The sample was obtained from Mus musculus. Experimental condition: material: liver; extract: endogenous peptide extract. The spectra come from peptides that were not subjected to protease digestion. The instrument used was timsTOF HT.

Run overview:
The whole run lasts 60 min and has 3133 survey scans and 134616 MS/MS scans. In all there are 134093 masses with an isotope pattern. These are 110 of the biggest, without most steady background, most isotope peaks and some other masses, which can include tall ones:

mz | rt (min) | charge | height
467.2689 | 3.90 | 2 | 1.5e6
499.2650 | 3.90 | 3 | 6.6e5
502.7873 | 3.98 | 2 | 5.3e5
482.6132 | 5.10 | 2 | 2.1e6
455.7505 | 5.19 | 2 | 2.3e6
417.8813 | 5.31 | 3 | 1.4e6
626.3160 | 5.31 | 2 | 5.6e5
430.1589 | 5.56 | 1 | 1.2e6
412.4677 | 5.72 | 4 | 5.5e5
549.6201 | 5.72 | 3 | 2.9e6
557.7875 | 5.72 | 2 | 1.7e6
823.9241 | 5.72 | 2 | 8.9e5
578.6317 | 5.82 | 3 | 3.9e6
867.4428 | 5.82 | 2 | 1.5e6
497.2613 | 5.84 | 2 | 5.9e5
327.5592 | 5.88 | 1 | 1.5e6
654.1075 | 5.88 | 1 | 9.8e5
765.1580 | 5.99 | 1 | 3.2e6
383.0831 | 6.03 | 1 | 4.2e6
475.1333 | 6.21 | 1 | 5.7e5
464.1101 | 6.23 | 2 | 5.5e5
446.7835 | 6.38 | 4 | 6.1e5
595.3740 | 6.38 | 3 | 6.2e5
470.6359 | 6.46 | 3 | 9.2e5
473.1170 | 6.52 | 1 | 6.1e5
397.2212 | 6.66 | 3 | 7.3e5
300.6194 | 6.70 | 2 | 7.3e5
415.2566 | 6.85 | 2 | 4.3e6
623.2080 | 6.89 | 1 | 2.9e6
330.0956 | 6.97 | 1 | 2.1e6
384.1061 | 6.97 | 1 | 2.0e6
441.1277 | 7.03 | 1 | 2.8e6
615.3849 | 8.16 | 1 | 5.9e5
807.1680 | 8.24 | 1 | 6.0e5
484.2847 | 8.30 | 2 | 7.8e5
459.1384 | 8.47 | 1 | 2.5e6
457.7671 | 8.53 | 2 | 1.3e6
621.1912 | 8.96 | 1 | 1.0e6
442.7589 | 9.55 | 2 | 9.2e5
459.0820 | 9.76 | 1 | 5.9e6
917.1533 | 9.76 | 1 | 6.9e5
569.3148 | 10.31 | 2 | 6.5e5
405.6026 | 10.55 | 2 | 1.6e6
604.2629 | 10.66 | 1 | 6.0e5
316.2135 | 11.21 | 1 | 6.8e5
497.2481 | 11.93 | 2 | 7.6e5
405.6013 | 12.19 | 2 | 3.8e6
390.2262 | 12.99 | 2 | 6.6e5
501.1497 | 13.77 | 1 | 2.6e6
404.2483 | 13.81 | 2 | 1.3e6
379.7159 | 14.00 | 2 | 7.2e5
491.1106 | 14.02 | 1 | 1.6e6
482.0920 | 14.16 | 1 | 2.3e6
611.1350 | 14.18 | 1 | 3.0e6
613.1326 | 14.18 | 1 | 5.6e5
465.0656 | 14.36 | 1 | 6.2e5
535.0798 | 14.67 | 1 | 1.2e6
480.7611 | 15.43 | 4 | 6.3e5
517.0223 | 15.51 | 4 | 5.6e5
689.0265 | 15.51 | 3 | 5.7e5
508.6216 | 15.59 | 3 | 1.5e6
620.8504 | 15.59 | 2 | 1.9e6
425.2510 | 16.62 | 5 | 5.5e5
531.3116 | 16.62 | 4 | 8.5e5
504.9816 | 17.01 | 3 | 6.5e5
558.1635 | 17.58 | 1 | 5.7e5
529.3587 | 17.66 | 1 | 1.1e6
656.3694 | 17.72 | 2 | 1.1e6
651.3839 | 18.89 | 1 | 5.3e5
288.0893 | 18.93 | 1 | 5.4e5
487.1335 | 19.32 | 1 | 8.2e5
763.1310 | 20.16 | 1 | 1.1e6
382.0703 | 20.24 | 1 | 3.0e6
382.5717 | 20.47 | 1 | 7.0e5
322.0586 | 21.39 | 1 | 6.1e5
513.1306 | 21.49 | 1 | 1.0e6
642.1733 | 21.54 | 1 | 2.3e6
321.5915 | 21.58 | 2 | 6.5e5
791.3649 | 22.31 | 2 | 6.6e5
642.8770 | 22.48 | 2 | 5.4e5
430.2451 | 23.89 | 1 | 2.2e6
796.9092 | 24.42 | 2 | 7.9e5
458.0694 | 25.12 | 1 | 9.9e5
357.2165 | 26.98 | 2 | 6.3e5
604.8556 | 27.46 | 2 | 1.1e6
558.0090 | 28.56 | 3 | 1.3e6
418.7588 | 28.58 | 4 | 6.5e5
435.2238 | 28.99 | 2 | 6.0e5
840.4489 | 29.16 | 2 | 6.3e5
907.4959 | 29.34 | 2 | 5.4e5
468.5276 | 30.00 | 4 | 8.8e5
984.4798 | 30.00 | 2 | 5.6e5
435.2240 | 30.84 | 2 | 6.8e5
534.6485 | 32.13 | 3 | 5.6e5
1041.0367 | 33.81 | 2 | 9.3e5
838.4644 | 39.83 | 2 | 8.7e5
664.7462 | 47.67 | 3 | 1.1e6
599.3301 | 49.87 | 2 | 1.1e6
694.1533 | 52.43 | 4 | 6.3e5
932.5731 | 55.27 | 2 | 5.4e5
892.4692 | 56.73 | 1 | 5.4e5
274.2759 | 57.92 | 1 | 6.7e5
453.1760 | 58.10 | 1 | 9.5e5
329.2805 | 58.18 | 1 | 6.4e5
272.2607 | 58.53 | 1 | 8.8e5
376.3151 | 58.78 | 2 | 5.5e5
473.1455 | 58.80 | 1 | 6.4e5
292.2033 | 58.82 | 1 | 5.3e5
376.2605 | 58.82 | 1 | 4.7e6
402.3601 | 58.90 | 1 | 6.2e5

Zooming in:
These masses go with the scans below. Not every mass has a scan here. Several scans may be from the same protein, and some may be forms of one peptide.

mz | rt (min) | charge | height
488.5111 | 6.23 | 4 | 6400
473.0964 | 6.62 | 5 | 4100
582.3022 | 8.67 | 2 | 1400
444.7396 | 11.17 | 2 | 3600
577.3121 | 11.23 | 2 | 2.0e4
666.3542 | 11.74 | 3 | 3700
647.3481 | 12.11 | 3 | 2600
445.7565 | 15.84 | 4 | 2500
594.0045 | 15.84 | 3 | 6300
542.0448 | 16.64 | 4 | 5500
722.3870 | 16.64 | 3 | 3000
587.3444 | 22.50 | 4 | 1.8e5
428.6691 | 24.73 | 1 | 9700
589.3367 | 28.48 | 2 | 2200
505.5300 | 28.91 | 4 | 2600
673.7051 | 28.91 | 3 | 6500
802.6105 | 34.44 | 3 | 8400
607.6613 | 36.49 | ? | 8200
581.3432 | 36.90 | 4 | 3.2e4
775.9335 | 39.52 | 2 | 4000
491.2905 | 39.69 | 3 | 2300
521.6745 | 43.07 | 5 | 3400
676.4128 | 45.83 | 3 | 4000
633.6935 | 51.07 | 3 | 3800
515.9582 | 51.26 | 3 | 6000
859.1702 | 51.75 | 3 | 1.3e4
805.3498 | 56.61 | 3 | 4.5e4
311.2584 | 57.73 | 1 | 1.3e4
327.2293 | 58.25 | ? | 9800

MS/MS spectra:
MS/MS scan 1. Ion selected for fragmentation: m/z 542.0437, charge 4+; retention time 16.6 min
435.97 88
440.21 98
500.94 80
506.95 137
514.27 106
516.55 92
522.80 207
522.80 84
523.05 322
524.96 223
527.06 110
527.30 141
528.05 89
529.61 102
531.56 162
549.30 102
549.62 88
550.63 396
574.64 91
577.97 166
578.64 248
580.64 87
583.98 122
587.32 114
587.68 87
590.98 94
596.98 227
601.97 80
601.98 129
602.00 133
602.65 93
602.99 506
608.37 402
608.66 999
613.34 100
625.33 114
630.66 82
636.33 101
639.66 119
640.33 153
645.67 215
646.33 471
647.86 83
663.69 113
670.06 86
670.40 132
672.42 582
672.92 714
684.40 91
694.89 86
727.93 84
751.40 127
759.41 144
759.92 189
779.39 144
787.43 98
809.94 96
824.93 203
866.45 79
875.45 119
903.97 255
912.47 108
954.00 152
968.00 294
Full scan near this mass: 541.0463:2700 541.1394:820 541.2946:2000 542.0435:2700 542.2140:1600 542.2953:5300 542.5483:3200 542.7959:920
Possible peptides: {"RKAQEVTRKYQEMTGQVL": "90%"}
Peak labels:
435.97 88 "?"
440.21 98 "?"
500.94 80 "?"
506.95 137 "?"
514.27 106 "?"
516.55 92 "?"
522.80 207 "?"
522.80 84 "?"
523.05 322 "?"
524.96 223 "?"
527.06 110 "?"
527.30 141 "?"
528.05 89 "?"
529.61 102 "?"
531.56 162 "?"
549.30 102 "?"
549.62 88 "?"
550.63 396 "?"
574.64 91 "?"
577.97 166 "?"
578.64 248 "?"
580.64 87 "?"
583.98 122 "b14^3"
587.32 114 "?"
587.68 87 "?"
590.98 94 "?"
596.98 227 "?"
601.97 80 "?"
601.98 129 "?"
602.00 133 "?"
602.65 93 "?"
602.99 506 "b15^3"
608.37 402 "?"
608.66 999 "?"
613.34 100 "b5"
625.33 114 "?"
630.66 82 "?"
636.33 101 "?"
639.66 119 "?"
640.33 153 "?"
645.67 215 "b16^3"
646.33 471 "?"
647.86 83 "?"
663.69 113 "?"
670.06 86 "?"
670.40 132 "?"
672.42 582 "?"
672.92 714 "?"
684.40 91 "?"
694.89 86 "b11^2"
727.93 84 "?"
751.40 127 "?"
759.41 144 "b12^2"
759.92 189 "?"
779.39 144 "?"
787.43 98 "?"
809.94 96 "?"
824.93 203 "b13^2"
866.45 79 "b14-H2O^2"
875.45 119 "b14^2"
903.97 255 "b15^2"
912.47 108 "?"
954.00 152 "?"
968.00 294 "b16^2"

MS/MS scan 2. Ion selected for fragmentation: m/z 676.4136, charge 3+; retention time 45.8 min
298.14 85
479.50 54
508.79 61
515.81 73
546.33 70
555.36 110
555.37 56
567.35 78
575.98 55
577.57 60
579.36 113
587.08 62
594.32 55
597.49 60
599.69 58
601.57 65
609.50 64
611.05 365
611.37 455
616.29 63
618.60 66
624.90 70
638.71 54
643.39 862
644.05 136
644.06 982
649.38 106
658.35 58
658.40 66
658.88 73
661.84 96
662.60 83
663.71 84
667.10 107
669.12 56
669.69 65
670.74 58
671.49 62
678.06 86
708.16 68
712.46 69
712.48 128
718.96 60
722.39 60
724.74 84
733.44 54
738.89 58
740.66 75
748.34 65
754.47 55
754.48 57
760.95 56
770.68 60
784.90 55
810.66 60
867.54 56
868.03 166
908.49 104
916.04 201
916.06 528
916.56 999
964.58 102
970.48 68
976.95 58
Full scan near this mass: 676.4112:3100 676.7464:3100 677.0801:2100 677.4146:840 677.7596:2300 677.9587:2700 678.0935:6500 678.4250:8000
Possible peptides: {"VPPPEALSKPLSVPTRLLL": "90%"}
Peak labels:
298.14 85 "?"
479.50 54 "?"
508.79 61 "b10^2"
515.81 73 "?"
546.33 70 "?"
555.36 110 "?"
555.37 56 "?"
567.35 78 "?"
575.98 55 "?"
577.57 60 "?"
579.36 113 "?"
587.08 62 "?"
594.32 55 "?"
597.49 60 "?"
599.69 58 "?"
601.57 65 "?"
609.50 64 "?"
611.05 365 "y17^3"
611.37 455 "?"
616.29 63 "?"
618.60 66 "?"
624.90 70 "?"
638.71 54 "?"
643.39 862 "y18^3"
644.05 136 "?"
644.06 982 "?"
649.38 106 "b13-H2O^2"
658.35 58 "?"
658.40 66 "b13^2"
658.88 73 "?"
661.84 96 "?"
662.60 83 "?"
663.71 84 "?"
667.10 107 "?"
669.12 56 "?"
669.69 65 "?"
670.74 58 "prec-NH3^3"
671.49 62 "?"
678.06 86 "?"
708.16 68 "?"
712.46 69 "?"
712.48 128 "y6"
718.96 60 "y13^2"
722.39 60 "?"
724.74 84 "?"
733.44 54 "?"
738.89 58 "?"
740.66 75 "?"
748.34 65 "?"
754.47 55 "?"
754.48 57 "y14^2"
760.95 56 "?"
770.68 60 "?"
784.90 55 "?"
810.66 60 "?"
867.54 56 "y16^2"
868.03 166 "?"
908.49 104 "?"
916.04 201 "?"
916.06 528 "y17^2"
916.56 999 "y17^2+i"
964.58 102 "y18^2"
970.48 68 "?"
976.95 58 "?"

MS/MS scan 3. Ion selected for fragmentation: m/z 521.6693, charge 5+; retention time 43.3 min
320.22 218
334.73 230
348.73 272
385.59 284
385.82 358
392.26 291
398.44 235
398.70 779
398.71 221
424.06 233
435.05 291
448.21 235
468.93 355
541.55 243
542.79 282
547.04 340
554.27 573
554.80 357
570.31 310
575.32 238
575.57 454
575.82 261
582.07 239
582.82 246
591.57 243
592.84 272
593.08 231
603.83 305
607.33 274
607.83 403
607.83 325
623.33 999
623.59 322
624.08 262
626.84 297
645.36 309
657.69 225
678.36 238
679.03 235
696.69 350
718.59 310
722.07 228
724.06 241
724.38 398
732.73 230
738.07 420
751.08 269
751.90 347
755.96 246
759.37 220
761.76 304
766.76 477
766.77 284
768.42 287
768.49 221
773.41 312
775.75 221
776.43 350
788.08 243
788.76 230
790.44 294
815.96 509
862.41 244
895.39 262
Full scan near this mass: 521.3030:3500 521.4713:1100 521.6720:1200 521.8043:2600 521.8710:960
Possible peptides: {"LHGFISDQKIISYAGCFTQCLLF": "90%"}
Peak labels:
320.22 218 "?"
334.73 230 "?"
348.73 272 "?"
385.59 284 "?"
385.82 358 "?"
392.26 291 "y3"
398.44 235 "?"
398.70 779 "?"
398.71 221 "?"
424.06 233 "?"
435.05 291 "?"
448.21 235 "?"
468.93 355 "?"
541.55 243 "?"
542.79 282 "?"
547.04 340 "?"
554.27 573 "?"
554.80 357 "?"
570.31 310 "b10^2"
575.32 238 "?"
575.57 454 "?"
575.82 261 "?"
582.07 239 "?"
582.82 246 "?"
591.57 243 "?"
592.84 272 "?"
593.08 231 "?"
603.83 305 "?"
607.33 274 "?"
607.83 403 "?"
607.83 325 "?"
623.33 999 "y5"
623.59 322 "?"
624.08 262 "?"
626.84 297 "b11^2"
645.36 309 "?"
657.69 225 "?"
678.36 238 "?"
679.03 235 "?"
696.69 350 "?"
718.59 310 "?"
722.07 228 "?"
724.06 241 "?"
724.38 398 "y6"
732.73 230 "?"
738.07 420 "?"
751.08 269 "?"
751.90 347 "b13^2"
755.96 246 "?"
759.37 220 "?"
761.76 304 "?"
766.76 477 "?"
766.77 284 "?"
768.42 287 "?"
768.49 221 "?"
773.41 312 "?"
775.75 221 "?"
776.43 350 "?"
788.08 243 "?"
788.76 230 "?"
790.44 294 "?"
815.96 509 "?"
862.41 244 "?"
895.39 262 "?"

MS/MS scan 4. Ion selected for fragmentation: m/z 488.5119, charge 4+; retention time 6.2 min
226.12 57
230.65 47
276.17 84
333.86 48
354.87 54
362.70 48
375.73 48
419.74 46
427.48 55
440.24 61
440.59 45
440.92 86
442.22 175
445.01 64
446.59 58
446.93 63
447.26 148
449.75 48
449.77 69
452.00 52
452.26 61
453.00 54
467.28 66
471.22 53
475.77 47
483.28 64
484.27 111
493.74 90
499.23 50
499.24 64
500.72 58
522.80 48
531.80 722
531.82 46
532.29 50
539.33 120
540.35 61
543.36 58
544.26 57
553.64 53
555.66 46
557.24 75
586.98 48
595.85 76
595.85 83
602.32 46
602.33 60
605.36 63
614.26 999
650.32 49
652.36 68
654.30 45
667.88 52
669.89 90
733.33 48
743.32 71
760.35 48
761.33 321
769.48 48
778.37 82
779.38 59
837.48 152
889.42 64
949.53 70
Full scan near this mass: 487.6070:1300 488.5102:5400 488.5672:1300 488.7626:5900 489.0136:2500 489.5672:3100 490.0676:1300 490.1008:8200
Possible peptides: {"GGRGGGGDFKPQGKKTKFE": "90%"}
Peak labels:
226.12 57 "?"
230.65 47 "?"
276.17 84 "internal FK"
333.86 48 "?"
354.87 54 "y9^3"
362.70 48 "?"
375.73 48 "?"
419.74 46 "?"
427.48 55 "?"
440.24 61 "?"
440.59 45 "?"
440.92 86 "?"
442.22 175 "b6"
445.01 64 "?"
446.59 58 "y11^3"
446.93 63 "?"
447.26 148 "?"
449.75 48 "?"
449.77 69 "?"
452.00 52 "?"
452.26 61 "?"
453.00 54 "?"
467.28 66 "?"
471.22 53 "?"
475.77 47 "?"
483.28 64 "y8^2"
484.27 111 "?"
493.74 90 "b11^2"
499.23 50 "?"
499.24 64 "b7"
500.72 58 "?"
522.80 48 "y9-H2O^2"
531.80 722 "y9^2"
531.82 46 "?"
532.29 50 "?"
539.33 120 "internal PQGKK"
540.35 61 "?"
543.36 58 "?"
544.26 57 "?"
553.64 53 "?"
555.66 46 "?"
557.24 75 "?"
586.98 48 "?"
595.85 76 "y10^2"
595.85 83 "?"
602.32 46 "?"
602.33 60 "?"
605.36 63 "?"
614.26 999 "b8"
650.32 49 "b14^2"
652.36 68 "y5"
654.30 45 "?"
667.88 52 "?"
669.89 90 "?"
733.33 48 "a9"
743.32 71 "b9-H2O"
760.35 48 "?"
761.33 321 "b9"
769.48 48 "?"
778.37 82 "?"
779.38 59 "?"
837.48 152 "y7"
889.42 64 "b10"
949.53 70 "?"

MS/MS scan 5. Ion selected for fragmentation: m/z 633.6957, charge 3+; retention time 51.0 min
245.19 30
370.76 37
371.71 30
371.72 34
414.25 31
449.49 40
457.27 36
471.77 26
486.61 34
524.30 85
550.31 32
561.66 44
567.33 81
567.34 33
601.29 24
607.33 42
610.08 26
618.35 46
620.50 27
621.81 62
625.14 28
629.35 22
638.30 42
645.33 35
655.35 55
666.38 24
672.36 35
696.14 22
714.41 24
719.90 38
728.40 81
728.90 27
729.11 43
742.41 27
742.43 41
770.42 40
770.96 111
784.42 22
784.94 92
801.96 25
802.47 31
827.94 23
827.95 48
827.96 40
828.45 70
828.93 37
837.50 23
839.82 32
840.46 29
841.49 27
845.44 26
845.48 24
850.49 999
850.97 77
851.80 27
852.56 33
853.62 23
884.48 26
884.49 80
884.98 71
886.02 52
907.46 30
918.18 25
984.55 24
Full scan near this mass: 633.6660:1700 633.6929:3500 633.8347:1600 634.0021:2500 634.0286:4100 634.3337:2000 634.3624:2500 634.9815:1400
Possible peptides: {"AQPFRLDLLEDRSLLL": "90%"}
Peak labels:
245.19 30 "y2"
370.76 37 "?"
371.71 30 "?"
371.72 34 "?"
414.25 31 "?"
449.49 40 "?"
457.27 36 "?"
471.77 26 "?"
486.61 34 "?"
524.30 85 "?"
550.31 32 "?"
561.66 44 "?"
567.33 81 "y14^3"
567.34 33 "?"
601.29 24 "?"
607.33 42 "?"
610.08 26 "?"
618.35 46 "?"
620.50 27 "?"
621.81 62 "?"
625.14 28 "?"
629.35 22 "?"
638.30 42 "?"
645.33 35 "?"
655.35 55 "?"
666.38 24 "?"
672.36 35 "?"
696.14 22 "?"
714.41 24 "?"
719.90 38 "?"
728.40 81 "?"
728.90 27 "?"
729.11 43 "?"
742.41 27 "?"
742.43 41 "?"
770.42 40 "?"
770.96 111 "?"
784.42 22 "?"
784.94 92 "?"
801.96 25 "y13^2"
802.47 31 "y13^2+i"
827.94 23 "?"
827.95 48 "b14^2"
827.96 40 "?"
828.45 70 "y7-NH3"
828.93 37 "?"
837.50 23 "?"
839.82 32 "?"
840.46 29 "?"
841.49 27 "y14-H2O^2"
845.44 26 "?"
845.48 24 "y7"
850.49 999 "y14^2"
850.97 77 "?"
851.80 27 "?"
852.56 33 "?"
853.62 23 "?"
884.48 26 "?"
884.49 80 "b15^2"
884.98 71 "?"
886.02 52 "?"
907.46 30 "?"
918.18 25 "?"
984.55 24 "?"

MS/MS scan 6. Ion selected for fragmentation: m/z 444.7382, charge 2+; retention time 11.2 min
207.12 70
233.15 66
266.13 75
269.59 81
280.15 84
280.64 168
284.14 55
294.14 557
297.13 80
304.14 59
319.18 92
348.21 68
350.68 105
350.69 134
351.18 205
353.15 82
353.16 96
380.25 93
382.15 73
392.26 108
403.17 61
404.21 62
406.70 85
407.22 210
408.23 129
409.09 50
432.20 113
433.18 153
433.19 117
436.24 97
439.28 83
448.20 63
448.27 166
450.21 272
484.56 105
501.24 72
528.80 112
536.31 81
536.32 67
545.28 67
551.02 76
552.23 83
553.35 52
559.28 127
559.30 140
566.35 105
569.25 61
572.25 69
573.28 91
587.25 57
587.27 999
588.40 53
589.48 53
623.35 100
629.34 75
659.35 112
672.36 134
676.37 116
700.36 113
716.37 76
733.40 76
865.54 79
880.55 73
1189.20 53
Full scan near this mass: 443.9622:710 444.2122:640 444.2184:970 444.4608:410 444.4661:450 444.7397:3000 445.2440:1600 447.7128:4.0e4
Possible peptides: {"HQSPHLLG": "99%"}
Peak labels:
207.12 70 "?"
233.15 66 "?"
266.13 75 "b2"
269.59 81 "?"
280.15 84 "?"
280.64 168 "?"
284.14 55 "?"
294.14 557 "b5^2"
297.13 80 "?"
304.14 59 "?"
319.18 92 "?"
348.21 68 "?"
350.68 105 "b6^2"
350.69 134 "?"
351.18 205 "?"
353.15 82 "b3"
353.16 96 "?"
380.25 93 "?"
382.15 73 "?"
392.26 108 "?"
403.17 61 "?"
404.21 62 "?"
406.70 85 "?"
407.22 210 "b7^2"
408.23 129 "?"
409.09 50 "?"
432.20 113 "b4-H2O"
433.18 153 "?"
433.19 117 "b4-NH3"
436.24 97 "?"
439.28 83 "?"
448.20 63 "?"
448.27 166 "?"
450.21 272 "b4"
484.56 105 "?"
501.24 72 "?"
528.80 112 "?"
536.31 81 "?"
536.32 67 "y5"
545.28 67 "?"
551.02 76 "?"
552.23 83 "?"
553.35 52 "?"
559.28 127 "a5"
559.30 140 "?"
566.35 105 "?"
569.25 61 "b5-H2O"
572.25 69 "?"
573.28 91 "?"
587.25 57 "?"
587.27 999 "b5"
588.40 53 "?"
589.48 53 "?"
623.35 100 "y6"
629.34 75 "?"
659.35 112 "?"
672.36 134 "a6"
676.37 116 "?"
700.36 113 "b6"
716.37 76 "?"
733.40 76 "y7-H2O"
865.54 79 "?"
880.55 73 "?"
1189.20 53 "?"

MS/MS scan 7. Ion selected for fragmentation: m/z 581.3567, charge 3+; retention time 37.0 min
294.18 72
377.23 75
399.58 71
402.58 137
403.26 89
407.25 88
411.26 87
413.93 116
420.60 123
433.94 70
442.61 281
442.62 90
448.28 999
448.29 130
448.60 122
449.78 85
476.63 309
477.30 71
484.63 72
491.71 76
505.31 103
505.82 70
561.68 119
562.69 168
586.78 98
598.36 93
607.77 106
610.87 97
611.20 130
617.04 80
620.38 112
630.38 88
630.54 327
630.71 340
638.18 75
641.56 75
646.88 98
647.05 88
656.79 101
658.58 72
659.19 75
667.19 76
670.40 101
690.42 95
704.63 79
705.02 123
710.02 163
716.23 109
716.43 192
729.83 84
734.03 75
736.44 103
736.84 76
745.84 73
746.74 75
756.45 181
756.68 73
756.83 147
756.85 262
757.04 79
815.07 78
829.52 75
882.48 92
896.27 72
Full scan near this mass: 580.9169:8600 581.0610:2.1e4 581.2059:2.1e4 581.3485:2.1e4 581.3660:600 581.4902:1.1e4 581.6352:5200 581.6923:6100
Possible peptides: not identified

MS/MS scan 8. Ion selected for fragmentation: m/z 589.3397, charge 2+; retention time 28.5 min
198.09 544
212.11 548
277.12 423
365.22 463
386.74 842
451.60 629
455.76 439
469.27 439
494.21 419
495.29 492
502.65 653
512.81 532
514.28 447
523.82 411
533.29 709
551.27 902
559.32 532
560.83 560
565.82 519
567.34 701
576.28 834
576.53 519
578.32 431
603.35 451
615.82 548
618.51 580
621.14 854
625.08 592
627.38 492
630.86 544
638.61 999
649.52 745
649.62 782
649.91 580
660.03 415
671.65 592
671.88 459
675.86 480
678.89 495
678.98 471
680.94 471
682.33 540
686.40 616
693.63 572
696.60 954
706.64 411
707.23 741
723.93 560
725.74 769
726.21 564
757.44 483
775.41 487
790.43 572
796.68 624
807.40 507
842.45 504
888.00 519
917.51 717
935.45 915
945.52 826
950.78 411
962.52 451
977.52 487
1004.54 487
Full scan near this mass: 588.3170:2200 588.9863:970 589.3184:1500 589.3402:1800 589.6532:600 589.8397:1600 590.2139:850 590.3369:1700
Possible peptides: {"GPGPSNLAPRVL": "45%", "other": "55%"}
Peak labels:
198.09 544 "?"
212.11 548 "b3"
277.12 423 "?"
365.22 463 "?"
386.74 842 "?"
451.60 629 "?"
455.76 439 "?"
469.27 439 "?"
494.21 419 "?"
495.29 492 "?"
502.65 653 "?"
512.81 532 "?"
514.28 447 "?"
523.82 411 "?"
533.29 709 "?"
551.27 902 "?"
559.32 532 "?"
560.83 560 "y11^2"
565.82 519 "?"
567.34 701 "?"
576.28 834 "?"
576.53 519 "?"
578.32 431 "?"
603.35 451 "?"
615.82 548 "?"
618.51 580 "?"
621.14 854 "?"
625.08 592 "?"
627.38 492 "?"
630.86 544 "?"
638.61 999 "?"
649.52 745 "?"
649.62 782 "?"
649.91 580 "?"
660.03 415 "?"
671.65 592 "?"
671.88 459 "?"
675.86 480 "?"
678.89 495 "?"
678.98 471 "?"
680.94 471 "?"
682.33 540 "?"
686.40 616 "?"
693.63 572 "?"
696.60 954 "?"
706.64 411 "?"
707.23 741 "?"
723.93 560 "?"
725.74 769 "?"
726.21 564 "?"
757.44 483 "?"
775.41 487 "?"
790.43 572 "?"
796.68 624 "?"
807.40 507 "?"
842.45 504 "?"
888.00 519 "?"
917.51 717 "?"
935.45 915 "?"
945.52 826 "?"
950.78 411 "?"
962.52 451 "?"
977.52 487 "?"
1004.54 487 "?"

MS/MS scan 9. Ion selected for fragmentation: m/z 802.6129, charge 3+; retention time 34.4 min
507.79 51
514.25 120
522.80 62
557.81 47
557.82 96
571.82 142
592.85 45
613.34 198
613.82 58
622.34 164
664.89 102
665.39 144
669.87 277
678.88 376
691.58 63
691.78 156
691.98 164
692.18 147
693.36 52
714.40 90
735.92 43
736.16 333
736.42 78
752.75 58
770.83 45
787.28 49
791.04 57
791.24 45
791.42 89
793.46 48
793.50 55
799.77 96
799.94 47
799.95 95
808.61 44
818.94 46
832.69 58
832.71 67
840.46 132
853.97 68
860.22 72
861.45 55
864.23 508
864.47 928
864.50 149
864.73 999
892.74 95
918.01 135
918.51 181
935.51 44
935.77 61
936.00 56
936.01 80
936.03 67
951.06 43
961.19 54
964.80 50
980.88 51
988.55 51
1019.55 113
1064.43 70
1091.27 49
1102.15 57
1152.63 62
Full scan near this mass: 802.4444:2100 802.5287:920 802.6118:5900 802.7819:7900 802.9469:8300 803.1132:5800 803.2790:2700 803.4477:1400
Possible peptides: not identified

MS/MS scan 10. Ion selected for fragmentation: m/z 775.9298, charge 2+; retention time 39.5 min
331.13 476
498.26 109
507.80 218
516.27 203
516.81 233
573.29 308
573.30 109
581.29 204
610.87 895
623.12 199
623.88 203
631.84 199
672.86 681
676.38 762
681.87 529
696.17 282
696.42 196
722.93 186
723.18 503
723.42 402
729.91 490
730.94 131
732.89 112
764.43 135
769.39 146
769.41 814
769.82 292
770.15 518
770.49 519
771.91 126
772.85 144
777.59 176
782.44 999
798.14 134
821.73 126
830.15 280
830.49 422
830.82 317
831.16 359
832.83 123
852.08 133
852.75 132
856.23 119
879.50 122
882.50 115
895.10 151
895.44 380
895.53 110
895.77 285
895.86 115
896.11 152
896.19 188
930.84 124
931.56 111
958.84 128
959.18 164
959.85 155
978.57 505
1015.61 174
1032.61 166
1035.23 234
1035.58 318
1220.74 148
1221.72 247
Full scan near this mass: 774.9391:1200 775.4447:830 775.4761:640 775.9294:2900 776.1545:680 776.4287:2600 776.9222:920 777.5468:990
Possible peptides: {"DSGAPIKIPVGPETLG": "90%"}
Peak labels:
331.13 476 "b4"
498.26 109 "y5-H2O"
507.80 218 "?"
516.27 203 "y5"
516.81 233 "?"
573.29 308 "y6"
573.30 109 "?"
581.29 204 "internal PVGPET"
610.87 895 "y12^2"
623.12 199 "?"
623.88 203 "?"
631.84 199 "?"
672.86 681 "b14-H2O^2"
676.38 762 "?"
681.87 529 "b14^2"
696.17 282 "?"
696.42 196 "?"
722.93 186 "?"
723.18 503 "?"
723.42 402 "?"
729.91 490 "b15-NH3^2"
730.94 131 "?"
732.89 112 "?"
764.43 135 "b8-H2O"
769.39 146 "?"
769.41 814 "y8"
769.82 292 "?"
770.15 518 "?"
770.49 519 "?"
771.91 126 "?"
772.85 144 "?"
777.59 176 "?"
782.44 999 "b8"
798.14 134 "?"
821.73 126 "?"
830.15 280 "?"
830.49 422 "?"
830.82 317 "?"
831.16 359 "?"
832.83 123 "?"
852.08 133 "?"
852.75 132 "?"
856.23 119 "?"
879.50 122 "b9"
882.50 115 "y9"
895.10 151 "?"
895.44 380 "?"
895.53 110 "?"
895.77 285 "?"
895.86 115 "?"
896.11 152 "?"
896.19 188 "?"
930.84 124 "?"
931.56 111 "?"
958.84 128 "?"
959.18 164 "?"
959.85 155 "?"
978.57 505 "b10"
1015.61 174 "?"
1032.61 166 "?"
1035.23 234 "?"
1035.58 318 "b11"
1220.74 148 "y12"
1221.72 247 "?"

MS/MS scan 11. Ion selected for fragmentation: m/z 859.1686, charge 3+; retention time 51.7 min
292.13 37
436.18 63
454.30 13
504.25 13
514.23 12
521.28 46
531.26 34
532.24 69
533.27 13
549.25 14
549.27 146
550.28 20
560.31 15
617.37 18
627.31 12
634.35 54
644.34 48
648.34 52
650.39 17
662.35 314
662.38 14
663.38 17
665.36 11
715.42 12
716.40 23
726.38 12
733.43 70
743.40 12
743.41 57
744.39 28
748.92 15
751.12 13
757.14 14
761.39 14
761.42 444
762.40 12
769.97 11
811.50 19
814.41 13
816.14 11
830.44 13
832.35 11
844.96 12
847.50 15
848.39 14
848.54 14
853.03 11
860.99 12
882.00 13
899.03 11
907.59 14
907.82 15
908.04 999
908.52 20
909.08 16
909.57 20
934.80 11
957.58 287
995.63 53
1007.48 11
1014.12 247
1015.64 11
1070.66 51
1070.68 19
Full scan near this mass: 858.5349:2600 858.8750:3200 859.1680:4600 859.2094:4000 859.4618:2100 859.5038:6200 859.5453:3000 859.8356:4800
Possible peptides: {"GSYQLLVPPPEALSKPLSVPTRLL": "60%", "other": "40%"}
Peak labels:
292.13 37 "internal YQ"
436.18 63 "b4"
454.30 13 "internal QLLV"
504.25 13 "?"
514.23 12 "?"
521.28 46 "a5"
531.26 34 "b5-H2O"
532.24 69 "b5-NH3"
533.27 13 "?"
549.25 14 "?"
549.27 146 "b5"
550.28 20 "?"
560.31 15 "?"
617.37 18 "?"
627.31 12 "?"
634.35 54 "?"
644.34 48 "b6-H2O"
648.34 52 "?"
650.39 17 "?"
662.35 314 "b6"
662.38 14 "?"
663.38 17 "?"
665.36 11 "?"
715.42 12 "?"
716.40 23 "?"
726.38 12 "?"
733.43 70 "a7"
743.40 12 "?"
743.41 57 "b7-H2O"
744.39 28 "b7-NH3"
748.92 15 "?"
751.12 13 "?"
757.14 14 "?"
761.39 14 "?"
761.42 444 "b7"
762.40 12 "?"
769.97 11 "?"
811.50 19 "?"
814.41 13 "?"
816.14 11 "?"
830.44 13 "?"
832.35 11 "?"
844.96 12 "?"
847.50 15 "?"
848.39 14 "?"
848.54 14 "?"
853.03 11 "?"
860.99 12 "?"
882.00 13 "?"
899.03 11 "y17-H2O^2"
907.59 14 "?"
907.82 15 "?"
908.04 999 "y17^2"
908.52 20 "?"
909.08 16 "?"
909.57 20 "?"
934.80 11 "?"
957.58 287 "y18^2"
995.63 53 "y9"
1007.48 11 "?"
1014.12 247 "y19^2"
1015.64 11 "?"
1070.66 51 "y20^2"
1070.68 19 "?"

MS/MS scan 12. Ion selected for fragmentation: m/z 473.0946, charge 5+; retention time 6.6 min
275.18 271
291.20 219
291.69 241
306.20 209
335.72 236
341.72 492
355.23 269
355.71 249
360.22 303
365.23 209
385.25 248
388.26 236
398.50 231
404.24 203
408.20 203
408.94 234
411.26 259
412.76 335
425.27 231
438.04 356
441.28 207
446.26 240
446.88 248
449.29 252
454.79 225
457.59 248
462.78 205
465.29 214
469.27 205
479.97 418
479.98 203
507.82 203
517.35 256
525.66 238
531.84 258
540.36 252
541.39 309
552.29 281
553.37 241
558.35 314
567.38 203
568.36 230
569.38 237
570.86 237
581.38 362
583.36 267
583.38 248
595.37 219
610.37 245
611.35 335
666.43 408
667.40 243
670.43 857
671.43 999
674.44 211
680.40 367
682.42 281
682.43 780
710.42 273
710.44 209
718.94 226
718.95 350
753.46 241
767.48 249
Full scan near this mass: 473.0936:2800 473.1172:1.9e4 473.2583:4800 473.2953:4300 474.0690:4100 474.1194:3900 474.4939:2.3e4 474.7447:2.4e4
Possible peptides: {"QTKKAAVPTPAKKAAVTPGKKAVA": "60%", "other": "40%"}
Peak labels:
275.18 271 "?"
291.20 219 "?"
291.69 241 "?"
306.20 209 "?"
335.72 236 "y7^2"
341.72 492 "?"
355.23 269 "b7-H2O^2"
355.71 249 "b7-NH3^2"
360.22 303 "?"
365.23 209 "?"
385.25 248 "?"
388.26 236 "y4"
398.50 231 "?"
404.24 203 "b8-NH3^2"
408.20 203 "?"
408.94 234 "?"
411.26 259 "?"
412.76 335 "b8^2"
425.27 231 "?"
438.04 356 "?"
441.28 207 "?"
446.26 240 "?"
446.88 248 "?"
449.29 252 "?"
454.79 225 "?"
457.59 248 "?"
462.78 205 "y10-NH3^2"
465.29 214 "?"
469.27 205 "b4-NH3"
479.97 418 "?"
479.98 203 "?"
507.82 203 "?"
517.35 256 "?"
525.66 238 "?"
531.84 258 "?"
540.36 252 "?"
541.39 309 "?"
552.29 281 "?"
553.37 241 "?"
558.35 314 "?"
567.38 203 "?"
568.36 230 "?"
569.38 237 "?"
570.86 237 "y12^2"
581.38 362 "internal PGKKAV"
583.36 267 "?"
583.38 248 "?"
595.37 219 "?"
610.37 245 "b6-H2O"
611.35 335 "b6-NH3"
666.43 408 "?"
667.40 243 "?"
670.43 857 "y7"
671.43 999 "?"
674.44 211 "?"
680.40 367 "?"
682.42 281 "?"
682.43 780 "?"
710.42 273 "b7-NH3"
710.44 209 "y15-NH3^2"
718.94 226 "?"
718.95 350 "y15^2"
753.46 241 "y8-H2O"
767.48 249 "?"

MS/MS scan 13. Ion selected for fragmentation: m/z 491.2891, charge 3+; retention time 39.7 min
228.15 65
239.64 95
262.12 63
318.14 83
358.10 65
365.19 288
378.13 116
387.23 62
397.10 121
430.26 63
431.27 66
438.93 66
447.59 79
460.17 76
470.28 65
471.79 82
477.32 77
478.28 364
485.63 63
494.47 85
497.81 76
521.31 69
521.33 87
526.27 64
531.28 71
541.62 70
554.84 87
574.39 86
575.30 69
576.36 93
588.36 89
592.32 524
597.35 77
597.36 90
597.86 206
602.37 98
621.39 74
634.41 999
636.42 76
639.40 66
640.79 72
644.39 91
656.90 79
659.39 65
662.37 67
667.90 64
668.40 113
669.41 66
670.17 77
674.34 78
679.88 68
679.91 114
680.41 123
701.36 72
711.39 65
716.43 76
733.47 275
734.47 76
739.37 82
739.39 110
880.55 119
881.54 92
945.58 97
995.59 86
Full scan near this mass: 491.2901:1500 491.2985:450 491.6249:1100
Possible peptides: {"HGGLLNFVARKFL": "99%"}
Peak labels:
228.15 65 "?"
239.64 95 "b5^2"
262.12 63 "?"
318.14 83 "?"
358.10 65 "?"
365.19 288 "b4"
378.13 116 "?"
387.23 62 "?"
397.10 121 "?"
430.26 63 "?"
431.27 66 "?"
438.93 66 "?"
447.59 79 "?"
460.17 76 "?"
470.28 65 "?"
471.79 82 "?"
477.32 77 "?"
478.28 364 "b5"
485.63 63 "?"
494.47 85 "?"
497.81 76 "?"
521.31 69 "?"
521.33 87 "?"
526.27 64 "?"
531.28 71 "?"
541.62 70 "?"
554.84 87 "?"
574.39 86 "?"
575.30 69 "?"
576.36 93 "?"
588.36 89 "?"
592.32 524 "b6"
597.35 77 "b11^2"
597.36 90 "?"
597.86 206 "?"
602.37 98 "y10-NH3^2"
621.39 74 "?"
634.41 999 "y5"
636.42 76 "?"
639.40 66 "?"
640.79 72 "?"
644.39 91 "?"
656.90 79 "?"
659.39 65 "y12-NH3^2"
662.37 67 "b12-NH3^2"
667.90 64 "y12^2"
668.40 113 "?"
669.41 66 "?"
670.17 77 "?"
674.34 78 "?"
679.88 68 "?"
679.91 114 "?"
680.41 123 "?"
701.36 72 "?"
711.39 65 "a7"
716.43 76 "?"
733.47 275 "y6"
734.47 76 "?"
739.37 82 "?"
739.39 110 "b7"
880.55 119 "y7"
881.54 92 "?"
945.58 97 "?"
995.59 86 "?"

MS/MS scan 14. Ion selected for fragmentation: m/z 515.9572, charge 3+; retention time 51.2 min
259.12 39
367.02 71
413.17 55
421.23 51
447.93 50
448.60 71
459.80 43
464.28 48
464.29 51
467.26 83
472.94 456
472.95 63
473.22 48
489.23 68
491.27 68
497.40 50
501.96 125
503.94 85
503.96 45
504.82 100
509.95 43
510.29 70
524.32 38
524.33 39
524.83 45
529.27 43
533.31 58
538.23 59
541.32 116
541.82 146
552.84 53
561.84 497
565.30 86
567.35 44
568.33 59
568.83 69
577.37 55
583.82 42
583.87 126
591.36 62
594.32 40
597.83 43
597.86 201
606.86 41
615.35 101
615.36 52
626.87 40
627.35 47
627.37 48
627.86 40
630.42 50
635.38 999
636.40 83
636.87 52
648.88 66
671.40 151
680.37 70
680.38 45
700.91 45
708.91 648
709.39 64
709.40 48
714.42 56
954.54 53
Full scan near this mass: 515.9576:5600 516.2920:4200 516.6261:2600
Possible peptides: {"[Acetyl]-SFFNFRKIFKLG": "99%"}
Peak labels:
259.12 39 "?"
367.02 71 "?"
413.17 55 "?"
421.23 51 "?"
447.93 50 "?"
448.60 71 "?"
459.80 43 "?"
464.28 48 "?"
464.29 51 "y4"
467.26 83 "?"
472.94 456 "y11^3"
472.95 63 "?"
473.22 48 "?"
489.23 68 "?"
491.27 68 "?"
497.40 50 "?"
501.96 125 "?"
503.94 85 "?"
503.96 45 "?"
504.82 100 "y8^2"
509.95 43 "prec-H2O^3"
510.29 70 "prec-NH3^3"
524.32 38 "?"
524.33 39 "?"
524.83 45 "?"
529.27 43 "?"
533.31 58 "?"
538.23 59 "b4"
541.32 116 "?"
541.82 146 "?"
552.84 53 "?"
561.84 497 "y9^2"
565.30 86 "?"
567.35 44 "?"
568.33 59 "?"
568.83 69 "?"
577.37 55 "y5"
583.82 42 "?"
583.87 126 "?"
591.36 62 "?"
594.32 40 "?"
597.83 43 "?"
597.86 201 "?"
606.86 41 "?"
615.35 101 "?"
615.36 52 "?"
626.87 40 "y10-NH3^2"
627.35 47 "?"
627.37 48 "y10-NH3^2+i"
627.86 40 "?"
630.42 50 "?"
635.38 999 "y10^2"
636.40 83 "?"
636.87 52 "?"
648.88 66 "?"
671.40 151 "?"
680.37 70 "?"
680.38 45 "?"
700.91 45 "?"
708.91 648 "y11^2"
709.39 64 "?"
709.40 48 "?"
714.42 56 "?"
954.54 53 "?"

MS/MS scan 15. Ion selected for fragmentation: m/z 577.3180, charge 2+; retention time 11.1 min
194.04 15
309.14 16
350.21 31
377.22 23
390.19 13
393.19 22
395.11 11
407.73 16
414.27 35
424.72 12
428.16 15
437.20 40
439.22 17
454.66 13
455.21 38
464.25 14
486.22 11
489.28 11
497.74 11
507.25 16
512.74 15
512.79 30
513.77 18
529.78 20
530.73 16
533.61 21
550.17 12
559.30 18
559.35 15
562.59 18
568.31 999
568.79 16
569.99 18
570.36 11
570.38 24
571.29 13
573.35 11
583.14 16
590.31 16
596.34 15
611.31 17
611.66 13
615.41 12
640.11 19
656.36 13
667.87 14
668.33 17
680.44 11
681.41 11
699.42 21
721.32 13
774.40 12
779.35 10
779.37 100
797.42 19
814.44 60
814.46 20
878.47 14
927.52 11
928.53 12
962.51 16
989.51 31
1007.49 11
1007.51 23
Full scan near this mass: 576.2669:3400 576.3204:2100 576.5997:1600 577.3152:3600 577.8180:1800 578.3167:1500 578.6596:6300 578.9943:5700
Possible peptides: {"EPIDERGPIK": "99%"}
Peak labels:
194.04 15 "?"
309.14 16 "?"
350.21 31 "y6^2"
377.22 23 "?"
390.19 13 "b7-H2O^2"
393.19 22 "?"
395.11 11 "?"
407.73 16 "y7^2"
414.27 35 "y4"
424.72 12 "?"
428.16 15 "?"
437.20 40 "b4-H2O"
439.22 17 "?"
454.66 13 "?"
455.21 38 "b4"
464.25 14 "?"
486.22 11 "?"
489.28 11 "?"
497.74 11 "?"
507.25 16 "?"
512.74 15 "?"
512.79 30 "y9^2"
513.77 18 "?"
529.78 20 "?"
530.73 16 "?"
533.61 21 "?"
550.17 12 "?"
559.30 18 "?"
559.35 15 "?"
562.59 18 "?"
568.31 999 "prec-H2O^2"
568.79 16 "prec-NH3^2"
569.99 18 "?"
570.36 11 "?"
570.38 24 "y5"
571.29 13 "?"
573.35 11 "?"
583.14 16 "?"
590.31 16 "?"
596.34 15 "?"
611.31 17 "?"
611.66 13 "?"
615.41 12 "?"
640.11 19 "?"
656.36 13 "?"
667.87 14 "?"
668.33 17 "internal PIDERG"
680.44 11 "?"
681.41 11 "y6-H2O"
699.42 21 "y6"
721.32 13 "?"
774.40 12 "?"
779.35 10 "?"
779.37 100 "b7-H2O"
797.42 19 "y7-NH3"
814.44 60 "y7"
814.46 20 "?"
878.47 14 "?"
927.52 11 "y8"
928.53 12 "y8+i"
962.51 16 "?"
989.51 31 "b9-H2O"
1007.49 11 "?"
1007.51 23 "b9"

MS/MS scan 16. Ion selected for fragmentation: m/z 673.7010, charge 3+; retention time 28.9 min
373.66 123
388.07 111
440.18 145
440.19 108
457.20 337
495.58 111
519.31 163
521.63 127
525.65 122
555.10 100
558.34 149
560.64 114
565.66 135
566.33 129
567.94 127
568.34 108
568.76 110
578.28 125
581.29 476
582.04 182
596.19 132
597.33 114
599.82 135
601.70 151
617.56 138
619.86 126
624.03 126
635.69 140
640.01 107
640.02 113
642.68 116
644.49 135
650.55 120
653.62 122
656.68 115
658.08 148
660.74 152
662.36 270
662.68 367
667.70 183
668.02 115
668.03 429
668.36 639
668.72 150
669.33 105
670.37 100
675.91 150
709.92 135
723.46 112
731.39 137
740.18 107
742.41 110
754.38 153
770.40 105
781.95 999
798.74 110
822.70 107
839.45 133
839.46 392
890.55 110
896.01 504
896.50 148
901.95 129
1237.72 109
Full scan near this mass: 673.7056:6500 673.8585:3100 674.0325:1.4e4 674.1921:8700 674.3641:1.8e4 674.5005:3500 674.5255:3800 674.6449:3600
Possible peptides: {"NNLDPDLPYKFLKAKKD": "90%"}
Peak labels:
373.66 123 "?"
388.07 111 "?"
440.18 145 "b4-NH3"
440.19 108 "?"
457.20 337 "b4"
495.58 111 "?"
519.31 163 "?"
521.63 127 "?"
525.65 122 "?"
555.10 100 "?"
558.34 149 "?"
560.64 114 "?"
565.66 135 "?"
566.33 129 "?"
567.94 127 "?"
568.34 108 "?"
568.76 110 "?"
578.28 125 "?"
581.29 476 "?"
582.04 182 "?"
596.19 132 "?"
597.33 114 "?"
599.82 135 "?"
601.70 151 "?"
617.56 138 "?"
619.86 126 "?"
624.03 126 "?"
635.69 140 "y16^3"
640.01 107 "?"
640.02 113 "?"
642.68 116 "?"
644.49 135 "?"
650.55 120 "?"
653.62 122 "?"
656.68 115 "?"
658.08 148 "?"
660.74 152 "?"
662.36 270 "?"
662.68 367 "?"
667.70 183 "prec-H2O^3"
668.02 115 "?"
668.03 429 "prec-NH3^3"
668.36 639 "prec-NH3^3+i"
668.72 150 "?"
669.33 105 "?"
670.37 100 "?"
675.91 150 "y11^2"
709.92 135 "?"
723.46 112 "?"
731.39 137 "?"
740.18 107 "?"
742.41 110 "?"
754.38 153 "?"
770.40 105 "?"
781.95 999 "y13^2"
798.74 110 "?"
822.70 107 "?"
839.45 133 "?"
839.46 392 "y14^2"
890.55 110 "?"
896.01 504 "y15^2"
896.50 148 "?"
901.95 129 "?"
1237.72 109 "y10"

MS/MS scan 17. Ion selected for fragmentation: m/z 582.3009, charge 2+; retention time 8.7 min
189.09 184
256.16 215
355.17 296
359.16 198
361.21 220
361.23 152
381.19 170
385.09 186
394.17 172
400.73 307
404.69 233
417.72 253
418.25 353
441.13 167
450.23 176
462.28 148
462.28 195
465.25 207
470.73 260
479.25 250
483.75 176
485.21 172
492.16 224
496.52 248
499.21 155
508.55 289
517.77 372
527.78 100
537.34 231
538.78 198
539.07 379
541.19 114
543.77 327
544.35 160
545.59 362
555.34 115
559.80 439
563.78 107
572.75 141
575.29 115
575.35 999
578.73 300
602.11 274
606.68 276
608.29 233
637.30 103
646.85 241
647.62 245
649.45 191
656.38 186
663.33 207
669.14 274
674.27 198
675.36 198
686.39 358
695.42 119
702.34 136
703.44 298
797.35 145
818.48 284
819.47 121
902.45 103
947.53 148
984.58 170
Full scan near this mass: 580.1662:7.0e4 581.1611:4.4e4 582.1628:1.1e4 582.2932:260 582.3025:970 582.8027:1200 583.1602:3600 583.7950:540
Possible peptides: {"SEEDKLTVSR": "99%"}
Peak labels:
189.09 184 "a2"
256.16 215 "?"
355.17 296 "?"
359.16 198 "?"
361.21 220 "y3"
361.23 152 "?"
381.19 170 "?"
385.09 186 "?"
394.17 172 "?"
400.73 307 "y7-H2O^2"
404.69 233 "?"
417.72 253 "?"
418.25 353 "?"
441.13 167 "?"
450.23 176 "?"
462.28 148 "?"
462.28 195 "?"
465.25 207 "y8-H2O^2"
470.73 260 "?"
479.25 250 "?"
483.75 176 "?"
485.21 172 "?"
492.16 224 "?"
496.52 248 "?"
499.21 155 "?"
508.55 289 "?"
517.77 372 "?"
527.78 100 "?"
537.34 231 "?"
538.78 198 "y9^2"
539.07 379 "?"
541.19 114 "?"
543.77 327 "?"
544.35 160 "?"
545.59 362 "?"
555.34 115 "?"
559.80 439 "?"
563.78 107 "?"
572.75 141 "?"
575.29 115 "?"
575.35 999 "y5"
578.73 300 "?"
602.11 274 "?"
606.68 276 "?"
608.29 233 "?"
637.30 103 "?"
646.85 241 "?"
647.62 245 "?"
649.45 191 "?"
656.38 186 "?"
663.33 207 "?"
669.14 274 "?"
674.27 198 "?"
675.36 198 "?"
686.39 358 "?"
695.42 119 "?"
702.34 136 "b6"
703.44 298 "y6"
797.35 145 "?"
818.48 284 "y7"
819.47 121 "?"
902.45 103 "b8"
947.53 148 "y8"
984.58 170 "?"

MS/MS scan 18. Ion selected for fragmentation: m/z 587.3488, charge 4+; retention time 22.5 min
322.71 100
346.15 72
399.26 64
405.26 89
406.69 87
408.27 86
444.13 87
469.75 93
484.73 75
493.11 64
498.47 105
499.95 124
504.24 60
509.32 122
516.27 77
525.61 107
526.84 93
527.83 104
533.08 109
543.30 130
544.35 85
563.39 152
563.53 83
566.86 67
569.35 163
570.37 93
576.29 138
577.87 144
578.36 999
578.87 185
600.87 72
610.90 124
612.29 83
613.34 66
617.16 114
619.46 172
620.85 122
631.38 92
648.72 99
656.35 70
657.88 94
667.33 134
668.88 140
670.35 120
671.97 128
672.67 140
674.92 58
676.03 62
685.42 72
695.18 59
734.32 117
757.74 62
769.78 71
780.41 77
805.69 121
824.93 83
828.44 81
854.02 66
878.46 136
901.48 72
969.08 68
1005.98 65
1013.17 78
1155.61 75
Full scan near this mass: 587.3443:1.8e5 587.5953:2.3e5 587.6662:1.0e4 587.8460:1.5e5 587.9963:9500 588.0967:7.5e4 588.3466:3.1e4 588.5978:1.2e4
Possible peptides: no reliable match

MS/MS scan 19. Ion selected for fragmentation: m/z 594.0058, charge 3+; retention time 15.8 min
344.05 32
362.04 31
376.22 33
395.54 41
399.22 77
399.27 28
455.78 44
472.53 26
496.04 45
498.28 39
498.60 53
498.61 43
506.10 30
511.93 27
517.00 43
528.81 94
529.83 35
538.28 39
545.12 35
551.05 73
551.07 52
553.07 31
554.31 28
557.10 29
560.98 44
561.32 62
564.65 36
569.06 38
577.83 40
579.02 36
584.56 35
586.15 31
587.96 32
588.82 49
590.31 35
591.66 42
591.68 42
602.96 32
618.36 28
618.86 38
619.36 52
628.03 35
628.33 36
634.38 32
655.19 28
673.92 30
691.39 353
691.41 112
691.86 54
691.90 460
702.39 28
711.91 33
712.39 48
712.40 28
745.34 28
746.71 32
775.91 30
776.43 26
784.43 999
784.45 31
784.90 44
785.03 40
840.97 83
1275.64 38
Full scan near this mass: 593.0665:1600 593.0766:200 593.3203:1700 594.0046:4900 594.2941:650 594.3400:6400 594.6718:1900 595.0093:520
Possible peptides: {"VIGEPIDERGPIKTKQ": "90%"}
Peak labels:
344.05 32 "?"
362.04 31 "?"
376.22 33 "y3"
395.54 41 "?"
399.22 77 "b4"
399.27 28 "?"
455.78 44 "?"
472.53 26 "?"
496.04 45 "?"
498.28 39 "?"
498.60 53 "?"
498.61 43 "?"
506.10 30 "?"
511.93 27 "?"
517.00 43 "?"
528.81 94 "y9^2"
529.83 35 "?"
538.28 39 "?"
545.12 35 "?"
551.05 73 "?"
551.07 52 "?"
553.07 31 "?"
554.31 28 "?"
557.10 29 "?"
560.98 44 "y15^3"
561.32 62 "y15^3+i"
564.65 36 "?"
569.06 38 "?"
577.83 40 "?"
579.02 36 "?"
584.56 35 "?"
586.15 31 "?"
587.96 32 "?"
588.82 49 "?"
590.31 35 "?"
591.66 42 "?"
591.68 42 "?"
602.96 32 "?"
618.36 28 "?"
618.86 38 "?"
619.36 52 "?"
628.03 35 "?"
628.33 36 "?"
634.38 32 "?"
655.19 28 "?"
673.92 30 "?"
691.39 353 "y12^2"
691.41 112 "?"
691.86 54 "?"
691.90 460 "y12^2+i"
702.39 28 "?"
711.91 33 "?"
712.39 48 "?"
712.40 28 "?"
745.34 28 "?"
746.71 32 "?"
775.91 30 "y14-NH3^2"
776.43 26 "?"
784.43 999 "y14^2"
784.45 31 "?"
784.90 44 "?"
785.03 40 "?"
840.97 83 "y15^2"
1275.64 38 "?"

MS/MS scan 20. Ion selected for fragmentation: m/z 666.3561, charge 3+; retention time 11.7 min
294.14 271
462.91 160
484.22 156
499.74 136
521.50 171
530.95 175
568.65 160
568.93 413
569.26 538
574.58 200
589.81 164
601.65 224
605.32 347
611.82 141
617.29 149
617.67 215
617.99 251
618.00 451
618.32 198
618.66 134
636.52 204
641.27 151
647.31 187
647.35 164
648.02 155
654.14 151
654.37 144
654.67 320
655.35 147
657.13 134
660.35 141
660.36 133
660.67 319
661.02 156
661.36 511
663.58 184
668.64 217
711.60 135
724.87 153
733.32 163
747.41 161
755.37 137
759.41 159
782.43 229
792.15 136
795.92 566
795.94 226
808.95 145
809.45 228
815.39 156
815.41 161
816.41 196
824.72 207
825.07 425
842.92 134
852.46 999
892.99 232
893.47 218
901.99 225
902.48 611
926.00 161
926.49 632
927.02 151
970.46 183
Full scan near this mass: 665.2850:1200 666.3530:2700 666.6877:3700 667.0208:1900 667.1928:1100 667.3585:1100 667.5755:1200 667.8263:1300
Possible peptides: {"GHWVKKGEQQNRAALFQ": "99%"}
Peak labels:
294.14 271 "y2"
462.91 160 "?"
484.22 156 "?"
499.74 136 "?"
521.50 171 "?"
530.95 175 "?"
568.65 160 "?"
568.93 413 "?"
569.26 538 "?"
574.58 200 "?"
589.81 164 "b10^2"
601.65 224 "?"
605.32 347 "?"
611.82 141 "?"
617.29 149 "?"
617.67 215 "?"
617.99 251 "?"
618.00 451 "?"
618.32 198 "?"
618.66 134 "?"
636.52 204 "?"
641.27 151 "?"
647.31 187 "?"
647.35 164 "y16^3"
648.02 155 "?"
654.14 151 "?"
654.37 144 "?"
654.67 320 "?"
655.35 147 "?"
657.13 134 "?"
660.35 141 "prec-H2O^3"
660.36 133 "?"
660.67 319 "prec-NH3^3"
661.02 156 "?"
661.36 511 "?"
663.58 184 "?"
668.64 217 "?"
711.60 135 "?"
724.87 153 "?"
733.32 163 "?"
747.41 161 "?"
755.37 137 "?"
759.41 159 "y13^2"
782.43 229 "?"
792.15 136 "?"
795.92 566 "b14^2"
795.94 226 "?"
808.95 145 "y14^2"
809.45 228 "?"
815.39 156 "?"
815.41 161 "?"
816.41 196 "?"
824.72 207 "?"
825.07 425 "?"
842.92 134 "?"
852.46 999 "b15^2"
892.99 232 "y15-H2O^2"
893.47 218 "y15-NH3^2"
901.99 225 "y15^2"
902.48 611 "?"
926.00 161 "b16^2"
926.49 632 "?"
927.02 151 "?"
970.46 183 "?"

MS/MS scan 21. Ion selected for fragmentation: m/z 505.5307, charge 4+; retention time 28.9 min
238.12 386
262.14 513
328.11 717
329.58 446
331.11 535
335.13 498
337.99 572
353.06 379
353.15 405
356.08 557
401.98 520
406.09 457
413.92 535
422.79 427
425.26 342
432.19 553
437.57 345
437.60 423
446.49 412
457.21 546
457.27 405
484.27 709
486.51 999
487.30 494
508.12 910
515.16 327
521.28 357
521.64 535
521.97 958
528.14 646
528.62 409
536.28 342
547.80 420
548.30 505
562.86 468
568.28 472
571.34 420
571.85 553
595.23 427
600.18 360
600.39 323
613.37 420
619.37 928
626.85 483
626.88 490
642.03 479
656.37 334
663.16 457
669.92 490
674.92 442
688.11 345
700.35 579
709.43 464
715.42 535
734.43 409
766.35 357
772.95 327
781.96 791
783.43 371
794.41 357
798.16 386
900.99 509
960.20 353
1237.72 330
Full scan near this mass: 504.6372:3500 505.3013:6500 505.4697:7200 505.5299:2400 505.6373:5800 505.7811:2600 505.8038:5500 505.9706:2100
Same neutral mass as scan 16, in a different charge state and at about the same time. Recurring here: that scan's b4, y10 and y13^2.
Possible peptides: {"NNLDPDLPYKFLKAKKD": "90%"}
Peak labels:
238.12 386 "?"
262.14 513 "y2"
328.11 717 "?"
329.58 446 "?"
331.11 535 "?"
335.13 498 "?"
337.99 572 "?"
353.06 379 "?"
353.15 405 "?"
356.08 557 "?"
401.98 520 "?"
406.09 457 "?"
413.92 535 "?"
422.79 427 "?"
425.26 342 "y7^2"
432.19 553 "?"
437.57 345 "?"
437.60 423 "?"
446.49 412 "?"
457.21 546 "b4"
457.27 405 "?"
484.27 709 "?"
486.51 999 "?"
487.30 494 "?"
508.12 910 "?"
515.16 327 "?"
521.28 357 "?"
521.64 535 "y13^3"
521.97 958 "y13^3+i"
528.14 646 "?"
528.62 409 "?"
536.28 342 "?"
547.80 420 "?"
548.30 505 "?"
562.86 468 "?"
568.28 472 "?"
571.34 420 "?"
571.85 553 "?"
595.23 427 "?"
600.18 360 "?"
600.39 323 "?"
613.37 420 "?"
619.37 928 "y10^2"
626.85 483 "?"
626.88 490 "?"
642.03 479 "?"
656.37 334 "?"
663.16 457 "?"
669.92 490 "?"
674.92 442 "?"
688.11 345 "?"
700.35 579 "?"
709.43 464 "?"
715.42 535 "?"
734.43 409 "?"
766.35 357 "?"
772.95 327 "y13-H2O^2"
781.96 791 "y13^2"
783.43 371 "?"
794.41 357 "?"
798.16 386 "?"
900.99 509 "?"
960.20 353 "?"
1237.72 330 "y10"

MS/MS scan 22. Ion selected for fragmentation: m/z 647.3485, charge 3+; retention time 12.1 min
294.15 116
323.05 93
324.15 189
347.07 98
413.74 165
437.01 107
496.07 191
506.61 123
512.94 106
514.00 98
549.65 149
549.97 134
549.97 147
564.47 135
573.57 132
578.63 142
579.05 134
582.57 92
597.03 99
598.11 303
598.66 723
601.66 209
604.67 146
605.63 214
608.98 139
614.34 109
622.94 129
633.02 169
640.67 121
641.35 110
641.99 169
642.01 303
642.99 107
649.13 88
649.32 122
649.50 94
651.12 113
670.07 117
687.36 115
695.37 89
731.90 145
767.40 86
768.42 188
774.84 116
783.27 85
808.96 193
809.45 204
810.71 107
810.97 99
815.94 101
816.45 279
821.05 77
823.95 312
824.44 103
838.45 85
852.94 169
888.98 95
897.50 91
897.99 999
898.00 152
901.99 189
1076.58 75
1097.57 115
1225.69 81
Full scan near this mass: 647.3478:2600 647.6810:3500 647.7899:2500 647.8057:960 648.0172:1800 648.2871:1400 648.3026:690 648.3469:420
Compared with scan 20, this peptide measures about 57.02 Da lighter. Recurring here: scan 20's y2, y14^2 and y15^2. Moved by the same mass, divided by the ion's charge: that scan's b14^2 to 767.40 (b13^2 here), b15^2 to 823.95 (b14^2 here), b16^2 to 897.50 (b15^2 here).
Possible peptides: {"HWVKKGEQQNRAALFQ": "90%"}
Peak labels:
294.15 116 "y2"
323.05 93 "?"
324.15 189 "b2"
347.07 98 "?"
413.74 165 "?"
437.01 107 "?"
496.07 191 "?"
506.61 123 "?"
512.94 106 "?"
514.00 98 "?"
549.65 149 "?"
549.97 134 "?"
549.97 147 "?"
564.47 135 "?"
573.57 132 "?"
578.63 142 "?"
579.05 134 "?"
582.57 92 "?"
597.03 99 "?"
598.11 303 "?"
598.66 723 "?"
601.66 209 "?"
604.67 146 "?"
605.63 214 "?"
608.98 139 "?"
614.34 109 "?"
622.94 129 "?"
633.02 169 "?"
640.67 121 "?"
641.35 110 "prec-H2O^3"
641.99 169 "?"
642.01 303 "?"
642.99 107 "?"
649.13 88 "?"
649.32 122 "?"
649.50 94 "?"
651.12 113 "?"
670.07 117 "?"
687.36 115 "b11-H2O^2"
695.37 89 "y12^2"
731.90 145 "b12^2"
767.40 86 "b13^2"
768.42 188 "?"
774.84 116 "?"
783.27 85 "?"
808.96 193 "y14^2"
809.45 204 "?"
810.71 107 "?"
810.97 99 "?"
815.94 101 "?"
816.45 279 "?"
821.05 77 "?"
823.95 312 "b14^2"
824.44 103 "?"
838.45 85 "?"
852.94 169 "?"
888.98 95 "b15-NH3^2"
897.50 91 "b15^2"
897.99 999 "?"
898.00 152 "b15^2+i"
901.99 189 "y15^2"
1076.58 75 "?"
1097.57 115 "?"
1225.69 81 "?"

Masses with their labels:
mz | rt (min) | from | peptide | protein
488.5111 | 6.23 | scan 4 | GGRGGGGDFKPQGKKTKFE | Ncl
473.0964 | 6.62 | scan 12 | QTKKAAVPTPAKKAAVTPGKKAVA (uncertain) | Ncl, if the peptide is right
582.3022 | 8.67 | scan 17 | SEEDKLTVSR | Atp5f1b
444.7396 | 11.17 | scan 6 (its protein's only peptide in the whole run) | HQSPHLLG | Jmjd1c (rests on one peptide)
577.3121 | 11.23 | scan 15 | EPIDERGPIK | Atp5f1b
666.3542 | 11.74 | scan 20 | GHWVKKGEQQNRAALFQ | Phkg2
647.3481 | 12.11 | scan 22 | HWVKKGEQQNRAALFQ | Phkg2
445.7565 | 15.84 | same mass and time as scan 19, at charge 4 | VIGEPIDERGPIKTKQ | Atp5f1b
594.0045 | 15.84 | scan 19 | VIGEPIDERGPIKTKQ | Atp5f1b
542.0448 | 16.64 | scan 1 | RKAQEVTRKYQEMTGQVL | Thrsp
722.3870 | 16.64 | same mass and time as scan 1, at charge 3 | RKAQEVTRKYQEMTGQVL | Thrsp
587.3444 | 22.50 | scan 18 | not assigned | -
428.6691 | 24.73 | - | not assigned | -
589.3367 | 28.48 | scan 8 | GPGPSNLAPRVL (only a guess) | Agxt, if the peptide is right
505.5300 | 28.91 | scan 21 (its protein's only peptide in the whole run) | NNLDPDLPYKFLKAKKD | Dhrs7 (rests on one peptide)
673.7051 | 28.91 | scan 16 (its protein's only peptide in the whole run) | NNLDPDLPYKFLKAKKD | Dhrs7 (rests on one peptide)
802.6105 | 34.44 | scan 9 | not assigned | -
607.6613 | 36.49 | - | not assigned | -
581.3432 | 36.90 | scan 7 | not assigned | -
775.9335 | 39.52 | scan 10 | DSGAPIKIPVGPETLG | Atp5f1b
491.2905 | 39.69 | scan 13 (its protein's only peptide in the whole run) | HGGLLNFVARKFL | Ireb2 (rests on one peptide)
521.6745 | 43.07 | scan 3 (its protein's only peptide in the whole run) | LHGFISDQKIISYAGCFTQCLLF | Or5m10b (rests on one peptide)
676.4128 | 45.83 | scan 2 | VPPPEALSKPLSVPTRLLL | Agxt
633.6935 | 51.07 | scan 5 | AQPFRLDLLEDRSLLL | Ganab
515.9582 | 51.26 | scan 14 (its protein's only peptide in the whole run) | [Acetyl]-SFFNFRKIFKLG | Slk (rests on one peptide)
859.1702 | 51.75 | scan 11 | GSYQLLVPPPEALSKPLSVPTRLL (uncertain) | Agxt, if the peptide is right
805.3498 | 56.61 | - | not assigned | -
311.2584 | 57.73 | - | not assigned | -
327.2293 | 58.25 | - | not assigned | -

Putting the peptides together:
- Scans 10, 15, 17 and 19: 4 peptides of ATP synthase F(1) complex catalytic subunit beta, mitochondrial (Atp5f1b, P56480). These scans cover residues 127-142, 147-162 and 447-456 of its 529 residues.
- Scans 20 and 22: 2 peptides of Phosphorylase b kinase gamma catalytic chain, liver/testis isoform (Phkg2, Q9DB30). These scans cover residues 359-375 of its 406 residues.